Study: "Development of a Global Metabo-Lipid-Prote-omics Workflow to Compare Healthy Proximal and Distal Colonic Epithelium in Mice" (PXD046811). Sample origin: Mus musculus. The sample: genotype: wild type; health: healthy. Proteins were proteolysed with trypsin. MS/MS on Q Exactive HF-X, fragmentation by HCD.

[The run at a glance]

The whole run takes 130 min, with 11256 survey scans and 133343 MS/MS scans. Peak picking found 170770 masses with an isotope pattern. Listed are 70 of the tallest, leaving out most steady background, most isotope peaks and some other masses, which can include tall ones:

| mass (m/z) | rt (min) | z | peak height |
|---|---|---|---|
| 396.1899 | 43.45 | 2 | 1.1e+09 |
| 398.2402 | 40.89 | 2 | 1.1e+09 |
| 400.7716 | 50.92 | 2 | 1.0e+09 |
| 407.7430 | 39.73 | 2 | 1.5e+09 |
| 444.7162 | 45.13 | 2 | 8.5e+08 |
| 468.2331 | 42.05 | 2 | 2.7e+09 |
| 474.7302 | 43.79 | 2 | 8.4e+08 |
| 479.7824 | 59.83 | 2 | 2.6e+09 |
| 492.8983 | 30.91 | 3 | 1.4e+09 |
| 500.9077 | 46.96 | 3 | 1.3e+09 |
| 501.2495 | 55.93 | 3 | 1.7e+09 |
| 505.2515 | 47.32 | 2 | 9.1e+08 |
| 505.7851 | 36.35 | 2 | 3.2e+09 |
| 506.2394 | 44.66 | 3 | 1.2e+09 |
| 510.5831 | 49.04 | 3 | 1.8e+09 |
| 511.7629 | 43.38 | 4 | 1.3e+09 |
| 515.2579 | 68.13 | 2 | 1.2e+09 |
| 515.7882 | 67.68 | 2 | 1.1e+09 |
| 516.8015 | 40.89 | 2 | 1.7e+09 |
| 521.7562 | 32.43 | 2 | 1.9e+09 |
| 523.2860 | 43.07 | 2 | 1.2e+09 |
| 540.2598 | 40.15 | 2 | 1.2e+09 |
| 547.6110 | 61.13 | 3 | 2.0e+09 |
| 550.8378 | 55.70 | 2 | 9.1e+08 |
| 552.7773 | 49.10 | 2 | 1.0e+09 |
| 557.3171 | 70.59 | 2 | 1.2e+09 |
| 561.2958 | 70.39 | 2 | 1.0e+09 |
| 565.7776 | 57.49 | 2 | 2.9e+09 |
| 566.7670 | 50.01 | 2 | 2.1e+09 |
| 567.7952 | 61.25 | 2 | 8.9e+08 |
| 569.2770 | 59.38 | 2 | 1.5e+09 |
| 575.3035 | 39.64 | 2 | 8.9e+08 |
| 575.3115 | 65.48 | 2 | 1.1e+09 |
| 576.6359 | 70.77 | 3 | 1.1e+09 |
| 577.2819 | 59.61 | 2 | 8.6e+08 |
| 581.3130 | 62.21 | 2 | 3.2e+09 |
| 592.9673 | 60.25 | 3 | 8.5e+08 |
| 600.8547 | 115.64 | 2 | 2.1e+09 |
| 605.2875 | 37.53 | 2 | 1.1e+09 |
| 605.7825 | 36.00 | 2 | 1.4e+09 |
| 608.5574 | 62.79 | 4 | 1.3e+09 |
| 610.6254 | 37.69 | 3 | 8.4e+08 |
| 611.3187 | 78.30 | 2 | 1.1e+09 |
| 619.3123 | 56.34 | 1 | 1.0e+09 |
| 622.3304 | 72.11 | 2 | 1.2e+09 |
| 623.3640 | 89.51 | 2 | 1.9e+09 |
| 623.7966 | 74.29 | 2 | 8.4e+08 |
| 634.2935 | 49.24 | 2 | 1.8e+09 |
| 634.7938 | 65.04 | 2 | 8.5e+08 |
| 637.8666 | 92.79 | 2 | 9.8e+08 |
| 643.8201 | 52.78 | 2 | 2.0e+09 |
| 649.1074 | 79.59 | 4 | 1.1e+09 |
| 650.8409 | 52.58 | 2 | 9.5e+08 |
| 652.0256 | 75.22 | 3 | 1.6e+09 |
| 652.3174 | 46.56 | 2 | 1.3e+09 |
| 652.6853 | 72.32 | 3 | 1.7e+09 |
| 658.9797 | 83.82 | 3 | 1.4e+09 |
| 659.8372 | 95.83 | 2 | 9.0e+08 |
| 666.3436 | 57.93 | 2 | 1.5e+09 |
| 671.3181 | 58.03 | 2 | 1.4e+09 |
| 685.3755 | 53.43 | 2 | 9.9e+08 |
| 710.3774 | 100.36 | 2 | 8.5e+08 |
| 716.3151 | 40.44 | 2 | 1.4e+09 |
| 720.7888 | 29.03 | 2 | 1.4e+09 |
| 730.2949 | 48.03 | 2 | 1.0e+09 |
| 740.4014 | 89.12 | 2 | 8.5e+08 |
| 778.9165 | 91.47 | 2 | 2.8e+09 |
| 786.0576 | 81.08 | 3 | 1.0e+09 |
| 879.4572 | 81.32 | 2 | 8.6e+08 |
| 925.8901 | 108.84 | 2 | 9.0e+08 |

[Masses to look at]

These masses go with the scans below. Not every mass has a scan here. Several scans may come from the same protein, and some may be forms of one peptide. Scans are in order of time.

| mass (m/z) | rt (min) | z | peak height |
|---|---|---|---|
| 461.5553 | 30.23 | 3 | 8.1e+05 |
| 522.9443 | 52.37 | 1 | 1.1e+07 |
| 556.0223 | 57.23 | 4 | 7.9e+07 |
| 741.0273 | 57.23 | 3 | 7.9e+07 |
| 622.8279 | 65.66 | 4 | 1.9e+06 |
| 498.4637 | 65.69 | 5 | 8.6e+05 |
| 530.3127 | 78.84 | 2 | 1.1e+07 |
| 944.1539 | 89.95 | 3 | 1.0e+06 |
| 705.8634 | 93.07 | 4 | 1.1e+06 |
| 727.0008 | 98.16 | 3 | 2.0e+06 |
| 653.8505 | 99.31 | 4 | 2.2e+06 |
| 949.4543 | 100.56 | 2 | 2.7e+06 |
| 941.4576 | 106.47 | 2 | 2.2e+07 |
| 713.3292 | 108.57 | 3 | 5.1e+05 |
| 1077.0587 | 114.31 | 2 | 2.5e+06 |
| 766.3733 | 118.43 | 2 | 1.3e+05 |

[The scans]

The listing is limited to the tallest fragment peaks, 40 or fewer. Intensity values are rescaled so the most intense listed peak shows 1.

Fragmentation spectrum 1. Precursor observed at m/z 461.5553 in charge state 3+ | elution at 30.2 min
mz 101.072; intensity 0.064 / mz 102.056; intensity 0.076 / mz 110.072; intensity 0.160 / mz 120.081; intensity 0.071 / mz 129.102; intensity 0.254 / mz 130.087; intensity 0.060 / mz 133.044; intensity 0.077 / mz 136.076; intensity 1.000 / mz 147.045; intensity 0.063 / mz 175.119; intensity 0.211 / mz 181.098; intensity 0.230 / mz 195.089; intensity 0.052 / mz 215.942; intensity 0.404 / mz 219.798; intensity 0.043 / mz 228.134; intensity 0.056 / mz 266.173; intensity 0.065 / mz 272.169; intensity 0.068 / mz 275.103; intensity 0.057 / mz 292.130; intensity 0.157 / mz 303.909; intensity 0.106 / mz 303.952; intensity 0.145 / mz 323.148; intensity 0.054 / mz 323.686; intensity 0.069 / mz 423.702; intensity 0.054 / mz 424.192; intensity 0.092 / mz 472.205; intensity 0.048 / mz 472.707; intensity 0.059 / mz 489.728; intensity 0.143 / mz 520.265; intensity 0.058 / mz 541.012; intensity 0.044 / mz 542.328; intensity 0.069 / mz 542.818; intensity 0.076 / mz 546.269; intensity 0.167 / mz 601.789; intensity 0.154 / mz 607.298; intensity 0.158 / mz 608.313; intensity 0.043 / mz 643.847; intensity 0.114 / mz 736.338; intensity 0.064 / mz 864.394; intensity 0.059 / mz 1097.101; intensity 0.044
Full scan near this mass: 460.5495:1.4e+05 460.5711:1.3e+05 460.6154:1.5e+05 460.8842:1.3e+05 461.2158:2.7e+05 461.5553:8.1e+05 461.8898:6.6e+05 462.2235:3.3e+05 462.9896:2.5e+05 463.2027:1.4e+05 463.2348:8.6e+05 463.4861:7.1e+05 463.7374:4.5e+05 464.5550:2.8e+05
Leading candidate: YQLNQESC[Carbamidomethyl]GKR
Match confidence: confident
Peak assignments:
ion	m/z
immonium Q	101.072
immonium E	102.056
immonium C(cam)	133.044
immonium Y	136.076
y1	175.119
LN internal	228.134
b2-NH3	275.103
b2	292.130
y7-H2O++	423.702
y7-NH3++	424.192
y8++	489.728
y4	520.265
y9++	546.269
y10-NH3++	601.789
y5	607.298
y6	736.338
y7	864.394

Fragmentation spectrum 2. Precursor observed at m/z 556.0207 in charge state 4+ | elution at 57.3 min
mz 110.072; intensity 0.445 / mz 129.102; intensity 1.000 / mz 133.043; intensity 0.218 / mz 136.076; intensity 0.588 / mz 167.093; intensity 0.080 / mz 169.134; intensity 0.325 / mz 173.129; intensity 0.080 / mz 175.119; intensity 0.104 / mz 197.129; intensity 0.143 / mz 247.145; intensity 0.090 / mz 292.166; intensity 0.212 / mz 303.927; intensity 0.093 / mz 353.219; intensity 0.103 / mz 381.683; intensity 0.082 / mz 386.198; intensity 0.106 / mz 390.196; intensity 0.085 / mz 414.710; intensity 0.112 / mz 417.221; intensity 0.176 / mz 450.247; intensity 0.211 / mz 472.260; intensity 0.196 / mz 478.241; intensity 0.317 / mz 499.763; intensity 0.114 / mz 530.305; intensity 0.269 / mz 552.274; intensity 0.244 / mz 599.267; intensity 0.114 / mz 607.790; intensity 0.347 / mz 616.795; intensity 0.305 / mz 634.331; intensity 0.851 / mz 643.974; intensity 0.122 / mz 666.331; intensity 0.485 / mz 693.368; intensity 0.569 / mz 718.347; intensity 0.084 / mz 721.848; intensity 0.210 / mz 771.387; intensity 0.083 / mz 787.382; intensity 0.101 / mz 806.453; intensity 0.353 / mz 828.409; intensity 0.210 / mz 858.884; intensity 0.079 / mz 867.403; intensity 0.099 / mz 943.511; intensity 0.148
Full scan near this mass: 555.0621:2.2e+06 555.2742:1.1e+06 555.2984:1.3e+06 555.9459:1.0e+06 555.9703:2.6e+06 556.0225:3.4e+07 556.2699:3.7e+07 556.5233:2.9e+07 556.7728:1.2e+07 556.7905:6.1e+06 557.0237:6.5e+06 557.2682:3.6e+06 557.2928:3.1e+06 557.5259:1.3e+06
Leading candidate: YKPVC[Carbamidomethyl]NQVEC[Carbamidomethyl]HLYLNQR
Match confidence: confident
Peak assignments:
ion	m/z
immonium H	110.072
immonium C(cam)	133.043
immonium Y	136.076
PV-CO internal	169.134
y1	175.119
PV internal	197.129
b2	292.166
b6++	381.683
y3	417.221
y7++	472.260
y4	530.305
y8++	552.274
y9-H2O++	607.790
y9++	616.795
y15+++	643.974
y10++	666.331
y5	693.368
y11-NH3++	721.848
y12++	787.382
y6	806.453
y13-NH3++	858.884
y13++	867.403
y7	943.511

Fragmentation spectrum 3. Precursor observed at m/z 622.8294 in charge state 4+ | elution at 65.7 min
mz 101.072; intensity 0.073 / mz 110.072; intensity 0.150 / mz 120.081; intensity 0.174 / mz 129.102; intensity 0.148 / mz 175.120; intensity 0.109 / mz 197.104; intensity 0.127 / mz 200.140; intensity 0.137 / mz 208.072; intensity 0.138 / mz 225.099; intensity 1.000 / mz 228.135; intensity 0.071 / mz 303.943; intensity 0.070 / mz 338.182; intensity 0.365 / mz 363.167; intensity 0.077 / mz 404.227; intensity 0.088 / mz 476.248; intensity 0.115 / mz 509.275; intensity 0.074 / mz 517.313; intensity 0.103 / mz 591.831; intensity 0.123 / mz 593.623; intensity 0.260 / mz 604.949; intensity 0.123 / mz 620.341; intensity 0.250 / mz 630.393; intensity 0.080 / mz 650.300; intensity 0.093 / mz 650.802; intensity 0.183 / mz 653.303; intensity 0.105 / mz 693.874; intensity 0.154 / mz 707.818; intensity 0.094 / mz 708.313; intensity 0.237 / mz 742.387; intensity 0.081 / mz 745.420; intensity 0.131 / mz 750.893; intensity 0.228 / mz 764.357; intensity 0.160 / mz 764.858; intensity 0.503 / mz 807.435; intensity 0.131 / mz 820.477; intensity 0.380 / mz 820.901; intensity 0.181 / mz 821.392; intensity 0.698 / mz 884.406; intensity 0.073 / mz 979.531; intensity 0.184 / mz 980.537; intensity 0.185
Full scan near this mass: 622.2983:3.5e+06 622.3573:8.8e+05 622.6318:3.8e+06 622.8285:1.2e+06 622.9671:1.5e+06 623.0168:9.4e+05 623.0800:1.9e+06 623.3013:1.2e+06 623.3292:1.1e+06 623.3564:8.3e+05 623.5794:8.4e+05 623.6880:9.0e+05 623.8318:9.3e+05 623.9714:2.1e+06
Leading candidate: EKAVTNMTLNFGPQHPAAHGVLR
Match confidence: fairly confident
Peak assignments:
ion	m/z
immonium Q	101.072
immonium H	110.072
immonium F	120.081
y1	175.120
TLNF internal	476.248
y11++	591.831
y12++	620.341
y13++	693.874
y14-NH3++	742.387
y14++	750.893
y15++	807.435
y8	820.477
Another precursor seems to contribute: SHLLDC[Carbamidomethyl]C[Carbamidomethyl]PHDILAGTR [z=3] - b2 225.099, b3 338.182, y4 404.227, y5 517.313, y6 630.393, y7 745.420, y9 979.531

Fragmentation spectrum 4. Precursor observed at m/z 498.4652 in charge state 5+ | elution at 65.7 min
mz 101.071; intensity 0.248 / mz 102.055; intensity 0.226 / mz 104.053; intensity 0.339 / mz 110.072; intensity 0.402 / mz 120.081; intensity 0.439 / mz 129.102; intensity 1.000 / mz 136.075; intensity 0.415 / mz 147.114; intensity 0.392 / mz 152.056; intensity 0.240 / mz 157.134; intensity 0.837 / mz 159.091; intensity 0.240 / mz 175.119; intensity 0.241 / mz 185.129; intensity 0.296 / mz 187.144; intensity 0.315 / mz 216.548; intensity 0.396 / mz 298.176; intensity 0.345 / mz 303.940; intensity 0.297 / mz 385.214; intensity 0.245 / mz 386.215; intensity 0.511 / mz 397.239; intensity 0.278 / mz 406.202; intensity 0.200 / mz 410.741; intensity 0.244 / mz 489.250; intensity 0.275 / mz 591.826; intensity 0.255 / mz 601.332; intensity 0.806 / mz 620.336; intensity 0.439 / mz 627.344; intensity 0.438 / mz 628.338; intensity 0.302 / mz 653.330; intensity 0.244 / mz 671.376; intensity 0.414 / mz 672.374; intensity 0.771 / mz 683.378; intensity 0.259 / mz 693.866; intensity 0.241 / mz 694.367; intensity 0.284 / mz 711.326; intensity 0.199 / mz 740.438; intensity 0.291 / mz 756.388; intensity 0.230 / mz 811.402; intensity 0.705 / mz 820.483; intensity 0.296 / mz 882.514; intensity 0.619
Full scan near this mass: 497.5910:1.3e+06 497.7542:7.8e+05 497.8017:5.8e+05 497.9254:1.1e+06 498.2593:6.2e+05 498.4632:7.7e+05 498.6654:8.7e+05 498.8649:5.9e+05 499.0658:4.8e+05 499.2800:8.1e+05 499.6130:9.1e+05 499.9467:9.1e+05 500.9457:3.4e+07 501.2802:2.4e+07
Same neutral mass as scan 3, in a different charge state and at about the same time. Shared peaks include scan 3's y1, y8, y11++, y12++ and y13++.
Leading candidate: EKAVTNMTLNFGPQHPAAHGVLR
Match confidence: tentative
Peak assignments:
ion	m/z
immonium Q	101.071
a1	102.055
immonium M	104.053
immonium H	110.072
immonium F	120.081
y1	175.119
y8++	410.741
y11++	591.826
y12++	620.336
y13++	693.866
y13++ 13C	694.367
y8	820.483

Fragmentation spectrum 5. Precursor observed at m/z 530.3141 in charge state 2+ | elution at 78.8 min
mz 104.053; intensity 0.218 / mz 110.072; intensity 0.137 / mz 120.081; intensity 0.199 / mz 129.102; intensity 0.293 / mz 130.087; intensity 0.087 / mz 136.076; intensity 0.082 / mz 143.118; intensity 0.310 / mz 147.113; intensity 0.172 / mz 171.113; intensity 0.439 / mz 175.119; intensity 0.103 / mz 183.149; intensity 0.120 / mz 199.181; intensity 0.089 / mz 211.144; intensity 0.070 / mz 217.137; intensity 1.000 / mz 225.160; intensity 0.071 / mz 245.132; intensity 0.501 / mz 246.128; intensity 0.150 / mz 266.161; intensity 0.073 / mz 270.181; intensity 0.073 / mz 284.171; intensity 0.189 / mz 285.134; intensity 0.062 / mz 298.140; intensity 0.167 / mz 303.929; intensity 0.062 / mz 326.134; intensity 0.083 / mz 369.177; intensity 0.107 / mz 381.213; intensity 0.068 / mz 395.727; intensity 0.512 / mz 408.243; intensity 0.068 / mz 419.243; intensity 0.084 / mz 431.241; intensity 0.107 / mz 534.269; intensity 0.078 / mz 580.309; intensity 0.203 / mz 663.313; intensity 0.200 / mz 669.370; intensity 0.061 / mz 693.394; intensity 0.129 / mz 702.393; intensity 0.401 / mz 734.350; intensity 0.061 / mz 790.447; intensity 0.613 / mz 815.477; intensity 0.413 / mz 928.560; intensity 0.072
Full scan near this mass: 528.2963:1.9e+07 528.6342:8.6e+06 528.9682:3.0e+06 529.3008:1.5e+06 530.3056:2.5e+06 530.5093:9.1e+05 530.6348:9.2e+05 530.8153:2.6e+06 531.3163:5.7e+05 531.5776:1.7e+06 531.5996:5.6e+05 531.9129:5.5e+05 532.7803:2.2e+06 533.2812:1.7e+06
Leading candidate: GIVPLAQSFK
Match confidence: confident
Peak assignments:
ion	m/z
immonium F	120.081
y1-H2O	129.102
y1-NH3	130.087
a2	143.118
y1	147.113
b2	171.113
b3	270.181
y3	381.213
y7++	395.727
y5	580.309
y6	693.394
y7	790.447

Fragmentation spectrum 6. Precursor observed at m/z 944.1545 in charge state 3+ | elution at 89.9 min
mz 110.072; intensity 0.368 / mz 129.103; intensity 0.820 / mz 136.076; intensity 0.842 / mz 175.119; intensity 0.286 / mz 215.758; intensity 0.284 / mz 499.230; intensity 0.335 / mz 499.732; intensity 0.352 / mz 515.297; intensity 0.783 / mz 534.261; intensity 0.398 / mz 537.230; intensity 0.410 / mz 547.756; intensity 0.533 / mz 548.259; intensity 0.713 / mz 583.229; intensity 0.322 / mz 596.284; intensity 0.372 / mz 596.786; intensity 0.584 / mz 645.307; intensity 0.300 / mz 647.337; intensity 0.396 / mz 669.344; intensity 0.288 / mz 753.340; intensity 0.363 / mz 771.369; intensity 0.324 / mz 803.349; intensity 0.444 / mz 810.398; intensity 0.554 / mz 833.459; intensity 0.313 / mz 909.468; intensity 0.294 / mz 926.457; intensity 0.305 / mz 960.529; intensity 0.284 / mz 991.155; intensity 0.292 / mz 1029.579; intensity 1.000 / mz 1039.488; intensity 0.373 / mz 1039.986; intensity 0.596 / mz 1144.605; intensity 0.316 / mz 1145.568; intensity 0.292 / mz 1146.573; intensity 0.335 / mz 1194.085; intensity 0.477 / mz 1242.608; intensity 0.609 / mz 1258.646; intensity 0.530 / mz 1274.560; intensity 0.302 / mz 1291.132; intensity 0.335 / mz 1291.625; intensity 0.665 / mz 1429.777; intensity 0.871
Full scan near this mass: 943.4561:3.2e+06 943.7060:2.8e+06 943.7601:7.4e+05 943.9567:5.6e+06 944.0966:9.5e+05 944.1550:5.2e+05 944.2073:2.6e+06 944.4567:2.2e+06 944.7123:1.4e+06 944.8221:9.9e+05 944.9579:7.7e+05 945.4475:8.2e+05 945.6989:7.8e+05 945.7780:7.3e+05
Leading candidate: YKEWVDQNSPVLLNDPVLC[Carbamidomethyl]DVAKK
Match confidence: tentative
Peak assignments:
ion	m/z
y1-H2O	129.103
immonium Y	136.076
y9++	515.297
y7	833.459
y9	1029.579
y10	1144.605
y11	1258.646

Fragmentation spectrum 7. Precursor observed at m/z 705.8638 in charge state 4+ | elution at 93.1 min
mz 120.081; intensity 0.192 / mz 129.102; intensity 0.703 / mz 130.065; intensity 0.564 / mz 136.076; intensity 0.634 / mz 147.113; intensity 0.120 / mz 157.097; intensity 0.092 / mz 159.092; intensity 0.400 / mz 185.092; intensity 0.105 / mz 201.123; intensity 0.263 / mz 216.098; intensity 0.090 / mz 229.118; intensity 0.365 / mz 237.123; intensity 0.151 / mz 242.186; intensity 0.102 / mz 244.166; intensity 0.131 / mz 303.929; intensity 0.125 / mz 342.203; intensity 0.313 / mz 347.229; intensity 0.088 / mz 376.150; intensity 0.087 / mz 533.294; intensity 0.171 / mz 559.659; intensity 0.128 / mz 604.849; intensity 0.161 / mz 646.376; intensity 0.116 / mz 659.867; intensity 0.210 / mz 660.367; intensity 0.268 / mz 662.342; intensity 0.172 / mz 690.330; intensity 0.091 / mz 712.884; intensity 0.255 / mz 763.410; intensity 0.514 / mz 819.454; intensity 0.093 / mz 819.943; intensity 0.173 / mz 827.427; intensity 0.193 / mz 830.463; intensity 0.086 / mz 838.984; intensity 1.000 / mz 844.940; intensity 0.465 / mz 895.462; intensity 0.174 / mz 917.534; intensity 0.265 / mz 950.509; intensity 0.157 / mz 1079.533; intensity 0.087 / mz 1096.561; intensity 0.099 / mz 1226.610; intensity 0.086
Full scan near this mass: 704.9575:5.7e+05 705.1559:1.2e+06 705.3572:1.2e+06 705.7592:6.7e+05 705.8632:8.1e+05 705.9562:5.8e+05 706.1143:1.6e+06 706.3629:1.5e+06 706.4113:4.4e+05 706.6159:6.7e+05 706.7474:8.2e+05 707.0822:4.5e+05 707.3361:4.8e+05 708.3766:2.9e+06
Leading candidate: EVIKPYDWTYTTDYKGTLLGESLK
Match confidence: confident
Peak assignments:
ion	m/z
y1-H2O	129.102
immonium Y	136.076
y1	147.113
immonium W	159.092
a2	201.123
b2	229.118
y2-H2O	242.186
b3	342.203
y3	347.229
PYD internal	376.150
y5	533.294
y11++	604.849
y6	646.376
b11-NH3++	690.330
y13++	712.884
y14++	763.410
b7-H2O	827.427
y15++	844.940
y16++	895.462
y9	917.534
b18-NH3++	1079.533

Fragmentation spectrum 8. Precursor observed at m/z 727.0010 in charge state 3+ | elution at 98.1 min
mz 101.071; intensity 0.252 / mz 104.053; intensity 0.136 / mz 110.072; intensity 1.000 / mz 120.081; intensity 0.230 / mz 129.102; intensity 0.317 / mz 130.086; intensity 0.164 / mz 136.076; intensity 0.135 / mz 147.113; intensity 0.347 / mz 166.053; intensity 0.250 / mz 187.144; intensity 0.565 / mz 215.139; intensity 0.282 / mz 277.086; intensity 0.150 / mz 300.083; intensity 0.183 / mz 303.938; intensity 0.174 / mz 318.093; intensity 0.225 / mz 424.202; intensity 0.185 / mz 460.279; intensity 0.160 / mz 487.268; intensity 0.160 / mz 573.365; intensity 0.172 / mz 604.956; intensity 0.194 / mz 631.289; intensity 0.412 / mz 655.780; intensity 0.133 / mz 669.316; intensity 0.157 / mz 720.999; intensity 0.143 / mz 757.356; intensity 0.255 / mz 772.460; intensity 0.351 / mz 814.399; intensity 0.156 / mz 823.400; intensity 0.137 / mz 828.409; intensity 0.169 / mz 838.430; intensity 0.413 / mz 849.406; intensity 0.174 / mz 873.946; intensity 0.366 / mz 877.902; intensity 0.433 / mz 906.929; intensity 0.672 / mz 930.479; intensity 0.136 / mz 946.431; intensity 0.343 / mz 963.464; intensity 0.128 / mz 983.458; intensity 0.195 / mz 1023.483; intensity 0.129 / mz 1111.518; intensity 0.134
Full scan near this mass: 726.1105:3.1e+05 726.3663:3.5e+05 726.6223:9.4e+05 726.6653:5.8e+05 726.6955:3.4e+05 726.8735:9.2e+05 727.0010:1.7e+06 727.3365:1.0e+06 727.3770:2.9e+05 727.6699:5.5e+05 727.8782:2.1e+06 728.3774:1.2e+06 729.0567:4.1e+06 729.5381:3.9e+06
Leading candidate: [Carbamyl]-MIHGFQSSHQDFSFGPWK
Match confidence: doubtful
Peak assignments:
ion	m/z
immonium Q	101.071
immonium M	104.053
immonium H	110.072
immonium F	120.081
y1-H2O	129.102
y1-NH3	130.086
y1	147.113
y4	487.268
y16+++	631.289
precursor-H2O+++	720.999
b6	757.356
y14++	849.406
y15++	877.902
y16++	946.431
y8	983.458
y9	1111.518

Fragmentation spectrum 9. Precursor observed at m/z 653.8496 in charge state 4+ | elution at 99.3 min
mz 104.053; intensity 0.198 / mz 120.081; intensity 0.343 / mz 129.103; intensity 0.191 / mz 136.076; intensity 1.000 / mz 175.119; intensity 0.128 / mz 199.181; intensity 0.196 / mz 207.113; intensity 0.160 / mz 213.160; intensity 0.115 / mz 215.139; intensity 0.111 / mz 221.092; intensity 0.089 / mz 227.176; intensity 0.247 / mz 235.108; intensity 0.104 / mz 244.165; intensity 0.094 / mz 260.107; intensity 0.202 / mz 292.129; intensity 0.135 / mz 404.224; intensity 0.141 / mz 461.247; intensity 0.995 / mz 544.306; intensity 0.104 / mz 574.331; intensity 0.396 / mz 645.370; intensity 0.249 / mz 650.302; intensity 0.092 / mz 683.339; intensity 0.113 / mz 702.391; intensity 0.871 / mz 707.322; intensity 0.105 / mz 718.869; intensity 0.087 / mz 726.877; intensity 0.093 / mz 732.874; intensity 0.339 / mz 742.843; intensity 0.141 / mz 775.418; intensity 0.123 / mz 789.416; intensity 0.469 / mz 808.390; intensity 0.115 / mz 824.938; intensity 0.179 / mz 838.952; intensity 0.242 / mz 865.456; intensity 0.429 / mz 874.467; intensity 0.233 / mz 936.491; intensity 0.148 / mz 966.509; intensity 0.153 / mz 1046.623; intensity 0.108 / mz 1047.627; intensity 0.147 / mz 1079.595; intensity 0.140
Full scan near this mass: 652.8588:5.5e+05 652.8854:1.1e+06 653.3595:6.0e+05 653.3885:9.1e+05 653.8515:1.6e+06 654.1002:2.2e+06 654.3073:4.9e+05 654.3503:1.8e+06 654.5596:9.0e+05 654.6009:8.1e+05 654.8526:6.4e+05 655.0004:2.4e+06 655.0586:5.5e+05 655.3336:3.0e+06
Leading candidate: KLLDYC[Carbamidomethyl]ESKDIVLVAYGALGTQR
Match confidence: confident
Peak assignments:
ion	m/z
immonium Y	136.076
y1	175.119
LL-CO internal	199.181
AY-CO internal	207.113
IV internal	213.160
YG internal	221.092
LL internal	227.176
AY internal	235.108
AYG internal	292.129
y3	404.224
y4	461.247
y5	574.331
y6	645.370
b11++	683.339
y7	702.391
b12++	732.874
b13++	789.416
b14++	838.952
y8	865.456
b15++	874.467
y9	936.491

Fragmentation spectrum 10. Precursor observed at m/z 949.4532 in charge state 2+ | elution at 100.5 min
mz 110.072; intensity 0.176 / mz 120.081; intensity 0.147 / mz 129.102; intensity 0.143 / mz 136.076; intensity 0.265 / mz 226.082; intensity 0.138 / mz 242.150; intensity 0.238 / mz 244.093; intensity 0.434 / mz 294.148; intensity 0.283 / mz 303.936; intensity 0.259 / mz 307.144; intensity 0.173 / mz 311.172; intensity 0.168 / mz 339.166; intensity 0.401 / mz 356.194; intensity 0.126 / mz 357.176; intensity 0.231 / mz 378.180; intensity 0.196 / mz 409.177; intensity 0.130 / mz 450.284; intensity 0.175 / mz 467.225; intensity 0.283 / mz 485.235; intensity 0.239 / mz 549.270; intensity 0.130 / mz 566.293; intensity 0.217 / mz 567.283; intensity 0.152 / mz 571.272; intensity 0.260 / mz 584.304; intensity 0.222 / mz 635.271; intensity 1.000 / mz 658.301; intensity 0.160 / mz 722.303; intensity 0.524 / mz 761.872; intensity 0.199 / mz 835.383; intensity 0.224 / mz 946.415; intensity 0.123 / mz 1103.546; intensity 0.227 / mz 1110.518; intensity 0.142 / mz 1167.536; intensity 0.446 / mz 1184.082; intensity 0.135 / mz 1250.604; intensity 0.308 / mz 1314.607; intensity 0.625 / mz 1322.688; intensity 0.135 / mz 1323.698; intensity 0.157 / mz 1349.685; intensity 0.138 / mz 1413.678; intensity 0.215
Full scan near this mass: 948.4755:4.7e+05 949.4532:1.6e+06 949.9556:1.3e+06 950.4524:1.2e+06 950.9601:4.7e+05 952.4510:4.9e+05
Leading candidate: ENLQVFGFQLSPEDM[Oxidation]K
Match confidence: confident
Peak assignments:
ion	m/z
immonium F	120.081
y1-H2O	129.102
b2-H2O	226.082
LQ internal	242.150
b2	244.093
y2	294.148
b3-H2O	339.166
NLQ internal	356.194
b3	357.176
y3	409.177
b4-H2O	467.225
b4	485.235
b5-H2O	566.293
b5-NH3	567.283
y5-CH4SO	571.272
b5	584.304
y5	635.271
y6-CH4SO	658.301
y6	722.303
y7	835.383
y8-NH3	946.415
y9	1110.518
y10	1167.536
y11-CH4SO	1250.604
y11	1314.607
y12	1413.678

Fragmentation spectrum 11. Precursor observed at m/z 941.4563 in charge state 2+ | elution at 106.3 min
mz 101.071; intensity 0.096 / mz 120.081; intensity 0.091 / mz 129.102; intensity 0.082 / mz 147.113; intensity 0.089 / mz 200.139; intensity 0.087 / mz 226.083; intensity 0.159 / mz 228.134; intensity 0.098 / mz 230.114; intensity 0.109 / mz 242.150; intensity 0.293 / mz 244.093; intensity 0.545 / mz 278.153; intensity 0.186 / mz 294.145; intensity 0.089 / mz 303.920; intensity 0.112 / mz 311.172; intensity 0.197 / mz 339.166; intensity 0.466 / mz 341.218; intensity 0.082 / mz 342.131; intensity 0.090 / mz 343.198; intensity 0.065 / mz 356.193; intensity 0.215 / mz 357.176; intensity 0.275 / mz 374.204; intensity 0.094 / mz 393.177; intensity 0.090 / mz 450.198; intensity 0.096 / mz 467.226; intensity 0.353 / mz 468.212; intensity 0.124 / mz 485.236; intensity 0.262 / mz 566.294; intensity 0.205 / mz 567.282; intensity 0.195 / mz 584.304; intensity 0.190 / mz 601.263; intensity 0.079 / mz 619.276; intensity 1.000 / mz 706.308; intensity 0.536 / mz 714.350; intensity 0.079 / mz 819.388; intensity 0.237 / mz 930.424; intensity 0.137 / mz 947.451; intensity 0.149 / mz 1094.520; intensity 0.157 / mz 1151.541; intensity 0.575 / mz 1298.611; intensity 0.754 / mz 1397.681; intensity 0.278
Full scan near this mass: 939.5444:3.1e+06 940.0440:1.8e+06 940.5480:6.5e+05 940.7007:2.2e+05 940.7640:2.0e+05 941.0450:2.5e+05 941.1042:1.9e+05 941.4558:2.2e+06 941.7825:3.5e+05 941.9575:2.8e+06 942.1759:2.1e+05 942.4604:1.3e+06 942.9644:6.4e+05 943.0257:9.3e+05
Relative to scan 10, this peptide measures about 15.99 Da lighter. The peaks in common include that scan's b2, b3, b4 and b5. Moved by the same mass: scan 10's y2 to 278.153, y3 to 393.177, y5 to 619.276, y6 to 706.308, y7 to 819.388.
Leading candidate: ENLQVFGFQLSPEDMK
Match confidence: confident
Peak assignments:
ion	m/z
immonium Q	101.071
immonium F	120.081
y1-H2O	129.102
y1	147.113
NL-CO internal	200.139
b2-H2O	226.083
NL internal	228.134
LQ internal	242.150
b2	244.093
y2	278.153
b3-H2O	339.166
LQV internal	341.218
PED internal	342.131
NLQ internal	356.193
b3	357.176
y3	393.177
b4-H2O	467.226
b4-NH3	468.212
b4	485.236
b5-H2O	566.294
b5-NH3	567.282
b5	584.304
y5-H2O	601.263
y5	619.276
y6	706.308
b6-NH3	714.350
y7	819.388
y8-NH3	930.424
y8	947.451
y9	1094.520
y10	1151.541
y11	1298.611
y12	1397.681

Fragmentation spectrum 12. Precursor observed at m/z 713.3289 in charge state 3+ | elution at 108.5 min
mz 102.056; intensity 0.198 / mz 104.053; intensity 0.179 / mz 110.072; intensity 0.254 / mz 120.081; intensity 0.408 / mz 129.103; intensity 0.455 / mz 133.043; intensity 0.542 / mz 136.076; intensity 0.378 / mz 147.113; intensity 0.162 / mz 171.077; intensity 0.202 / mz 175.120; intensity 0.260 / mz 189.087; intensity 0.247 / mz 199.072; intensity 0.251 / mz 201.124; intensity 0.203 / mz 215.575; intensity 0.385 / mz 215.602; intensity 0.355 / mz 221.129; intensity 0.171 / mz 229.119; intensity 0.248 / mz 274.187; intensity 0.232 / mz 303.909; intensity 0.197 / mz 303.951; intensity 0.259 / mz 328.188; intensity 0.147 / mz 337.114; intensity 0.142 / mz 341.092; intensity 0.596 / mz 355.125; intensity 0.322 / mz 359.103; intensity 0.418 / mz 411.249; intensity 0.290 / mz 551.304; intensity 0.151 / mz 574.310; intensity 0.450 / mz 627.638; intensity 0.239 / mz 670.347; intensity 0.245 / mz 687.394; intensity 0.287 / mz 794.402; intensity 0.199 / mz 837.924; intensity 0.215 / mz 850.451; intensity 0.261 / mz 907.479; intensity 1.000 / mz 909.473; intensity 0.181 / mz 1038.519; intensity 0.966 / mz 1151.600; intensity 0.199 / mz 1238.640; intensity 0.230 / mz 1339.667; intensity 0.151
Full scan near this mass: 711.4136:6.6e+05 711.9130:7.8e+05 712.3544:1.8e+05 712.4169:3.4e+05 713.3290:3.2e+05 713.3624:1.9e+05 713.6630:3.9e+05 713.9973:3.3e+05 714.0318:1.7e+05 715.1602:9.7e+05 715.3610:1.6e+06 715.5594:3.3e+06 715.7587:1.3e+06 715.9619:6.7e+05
Leading candidate: ESC[Carbamidomethyl]SSTFTSIMGYLYHVR
Match confidence: confident
Peak assignments:
ion	m/z
a1	102.056
immonium M	104.053
immonium H	110.072
immonium F	120.081
immonium C(cam)	133.043
immonium Y	136.076
y1	175.120
a2	189.087
b2-H2O	199.072
SI internal	201.124
y2	274.187
b3-H2O	359.103
y3	411.249
y4	574.310
y11++	670.347
y5	687.394
y13++	794.402
y14++	837.924
y6	850.451
y7	907.479
y8	1038.519
y9	1151.600
y10	1238.640
y11	1339.667

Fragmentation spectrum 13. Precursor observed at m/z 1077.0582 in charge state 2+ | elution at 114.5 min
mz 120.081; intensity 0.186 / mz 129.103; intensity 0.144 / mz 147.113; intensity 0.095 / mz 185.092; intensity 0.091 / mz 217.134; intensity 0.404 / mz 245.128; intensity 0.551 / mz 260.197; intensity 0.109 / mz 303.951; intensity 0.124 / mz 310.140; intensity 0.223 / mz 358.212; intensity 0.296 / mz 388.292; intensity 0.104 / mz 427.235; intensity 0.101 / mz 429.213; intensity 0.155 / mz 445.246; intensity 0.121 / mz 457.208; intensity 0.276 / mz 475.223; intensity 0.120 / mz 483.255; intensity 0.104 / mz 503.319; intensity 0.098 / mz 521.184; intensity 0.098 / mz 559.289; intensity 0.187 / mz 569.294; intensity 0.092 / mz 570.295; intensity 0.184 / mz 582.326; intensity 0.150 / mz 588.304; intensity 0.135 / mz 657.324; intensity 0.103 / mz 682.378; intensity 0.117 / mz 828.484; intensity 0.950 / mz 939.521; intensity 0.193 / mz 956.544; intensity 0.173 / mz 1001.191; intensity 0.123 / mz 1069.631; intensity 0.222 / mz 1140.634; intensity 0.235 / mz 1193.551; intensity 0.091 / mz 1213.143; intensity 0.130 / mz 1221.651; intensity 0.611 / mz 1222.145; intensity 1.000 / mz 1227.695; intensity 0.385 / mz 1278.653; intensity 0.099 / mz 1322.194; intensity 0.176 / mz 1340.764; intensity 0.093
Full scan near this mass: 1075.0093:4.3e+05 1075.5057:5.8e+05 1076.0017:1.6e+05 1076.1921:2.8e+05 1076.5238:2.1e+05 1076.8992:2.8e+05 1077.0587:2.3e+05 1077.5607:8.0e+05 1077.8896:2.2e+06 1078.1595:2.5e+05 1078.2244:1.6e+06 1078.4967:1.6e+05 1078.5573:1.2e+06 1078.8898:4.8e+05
Leading candidate: KLDPDLKAYLMMMVEDIK
Match confidence: tentative
Competing matches: KGMQIRC[Carbamidomethyl]NISFLEEWLK at M+1 (doubtful)
Peak assignments under the best match:
ion	m/z
y1-H2O	129.103
y1	147.113
y2	260.197
b5	569.294
b6	682.378
b10-NH3	1140.634

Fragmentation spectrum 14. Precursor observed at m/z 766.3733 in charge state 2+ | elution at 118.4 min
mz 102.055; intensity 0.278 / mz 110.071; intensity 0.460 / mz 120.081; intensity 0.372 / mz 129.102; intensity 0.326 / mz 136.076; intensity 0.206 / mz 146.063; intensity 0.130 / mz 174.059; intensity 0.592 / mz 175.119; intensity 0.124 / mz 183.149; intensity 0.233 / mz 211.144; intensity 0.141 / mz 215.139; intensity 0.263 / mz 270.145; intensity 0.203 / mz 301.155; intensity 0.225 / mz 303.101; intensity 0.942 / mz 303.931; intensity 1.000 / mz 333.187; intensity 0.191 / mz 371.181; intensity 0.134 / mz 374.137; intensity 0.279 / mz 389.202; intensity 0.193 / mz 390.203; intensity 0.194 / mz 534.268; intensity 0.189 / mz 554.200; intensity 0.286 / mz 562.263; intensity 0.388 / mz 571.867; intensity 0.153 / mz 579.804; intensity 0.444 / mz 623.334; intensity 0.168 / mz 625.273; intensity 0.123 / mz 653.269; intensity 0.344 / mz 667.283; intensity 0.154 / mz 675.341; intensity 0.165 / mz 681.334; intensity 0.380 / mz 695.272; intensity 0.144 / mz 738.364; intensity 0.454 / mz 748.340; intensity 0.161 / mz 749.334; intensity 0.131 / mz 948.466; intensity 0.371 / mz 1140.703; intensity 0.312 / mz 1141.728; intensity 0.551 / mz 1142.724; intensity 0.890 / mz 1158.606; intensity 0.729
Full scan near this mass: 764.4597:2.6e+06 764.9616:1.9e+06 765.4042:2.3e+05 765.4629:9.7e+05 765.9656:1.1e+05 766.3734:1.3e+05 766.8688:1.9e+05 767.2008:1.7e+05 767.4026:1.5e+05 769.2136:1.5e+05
Leading candidate: [Acetyl]-MEAPIC[Carbamidomethyl]LVENWK
Match confidence: fairly confident
Peak assignments:
ion	m/z
immonium E	102.055
y1-H2O	129.102
a1	146.063
b1	174.059
b2	303.101
y2	333.187
b3	374.137
y9++	579.804
y5	675.341
y7	948.466
y9	1158.606

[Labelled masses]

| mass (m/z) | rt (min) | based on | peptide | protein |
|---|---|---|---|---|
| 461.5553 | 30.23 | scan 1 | YQLNQESC[Carbamidomethyl]GKR | Cx3cl1 |
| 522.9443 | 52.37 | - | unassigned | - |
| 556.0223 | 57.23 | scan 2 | YKPVC[Carbamidomethyl]NQVEC[Carbamidomethyl]HLYLNQR | Akr1c13 |
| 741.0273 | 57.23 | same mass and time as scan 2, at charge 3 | YKPVC[Carbamidomethyl]NQVEC[Carbamidomethyl]HLYLNQR | Akr1c13 |
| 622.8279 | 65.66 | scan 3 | EKAVTNMTLNFGPQHPAAHGVLR | Ndufs2 |
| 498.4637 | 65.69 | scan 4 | EKAVTNMTLNFGPQHPAAHGVLR (uncertain) | Ndufs2, if the peptide is right |
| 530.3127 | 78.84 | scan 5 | GIVPLAQSFK | Akr1c13 |
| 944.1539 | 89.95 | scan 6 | YKEWVDQNSPVLLNDPVLC[Carbamidomethyl]DVAKK (uncertain) | Akr1c13, if the peptide is right |
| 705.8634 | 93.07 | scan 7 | EVIKPYDWTYTTDYKGTLLGESLK | Tiprl |
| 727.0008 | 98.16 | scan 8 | [Carbamyl]-MIHGFQSSHQDFSFGPWK (only a guess) | Tiprl, if the peptide is right |
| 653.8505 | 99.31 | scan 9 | KLLDYC[Carbamidomethyl]ESKDIVLVAYGALGTQR | Akr1c13 |
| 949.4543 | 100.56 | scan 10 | ENLQVFGFQLSPEDM[Oxidation]K | Akr1c13 |
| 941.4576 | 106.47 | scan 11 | ENLQVFGFQLSPEDMK | Akr1c13 |
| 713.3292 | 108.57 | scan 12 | ESC[Carbamidomethyl]SSTFTSIMGYLYHVR | Znf512 |
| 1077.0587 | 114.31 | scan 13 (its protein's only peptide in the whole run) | KLDPDLKAYLMMMVEDIK (uncertain) | LINE-1 retrotransposable element ORF1 protein (C6EQK4), if the peptide is right (rests on one peptide) |
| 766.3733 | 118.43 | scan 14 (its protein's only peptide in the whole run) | [Acetyl]-MEAPIC[Carbamidomethyl]LVENWK | Gbp3 (rests on one peptide) |

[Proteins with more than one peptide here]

- Scans 2, 5, 9, 10 and 11: 4 peptides of Aldo-keto reductase family 1 member C13 (Akr1c13, Q8VC28). These scans cover residues 184-223, 264-273 and 279-294 of its 323 residues. Scan 6 may belong here too.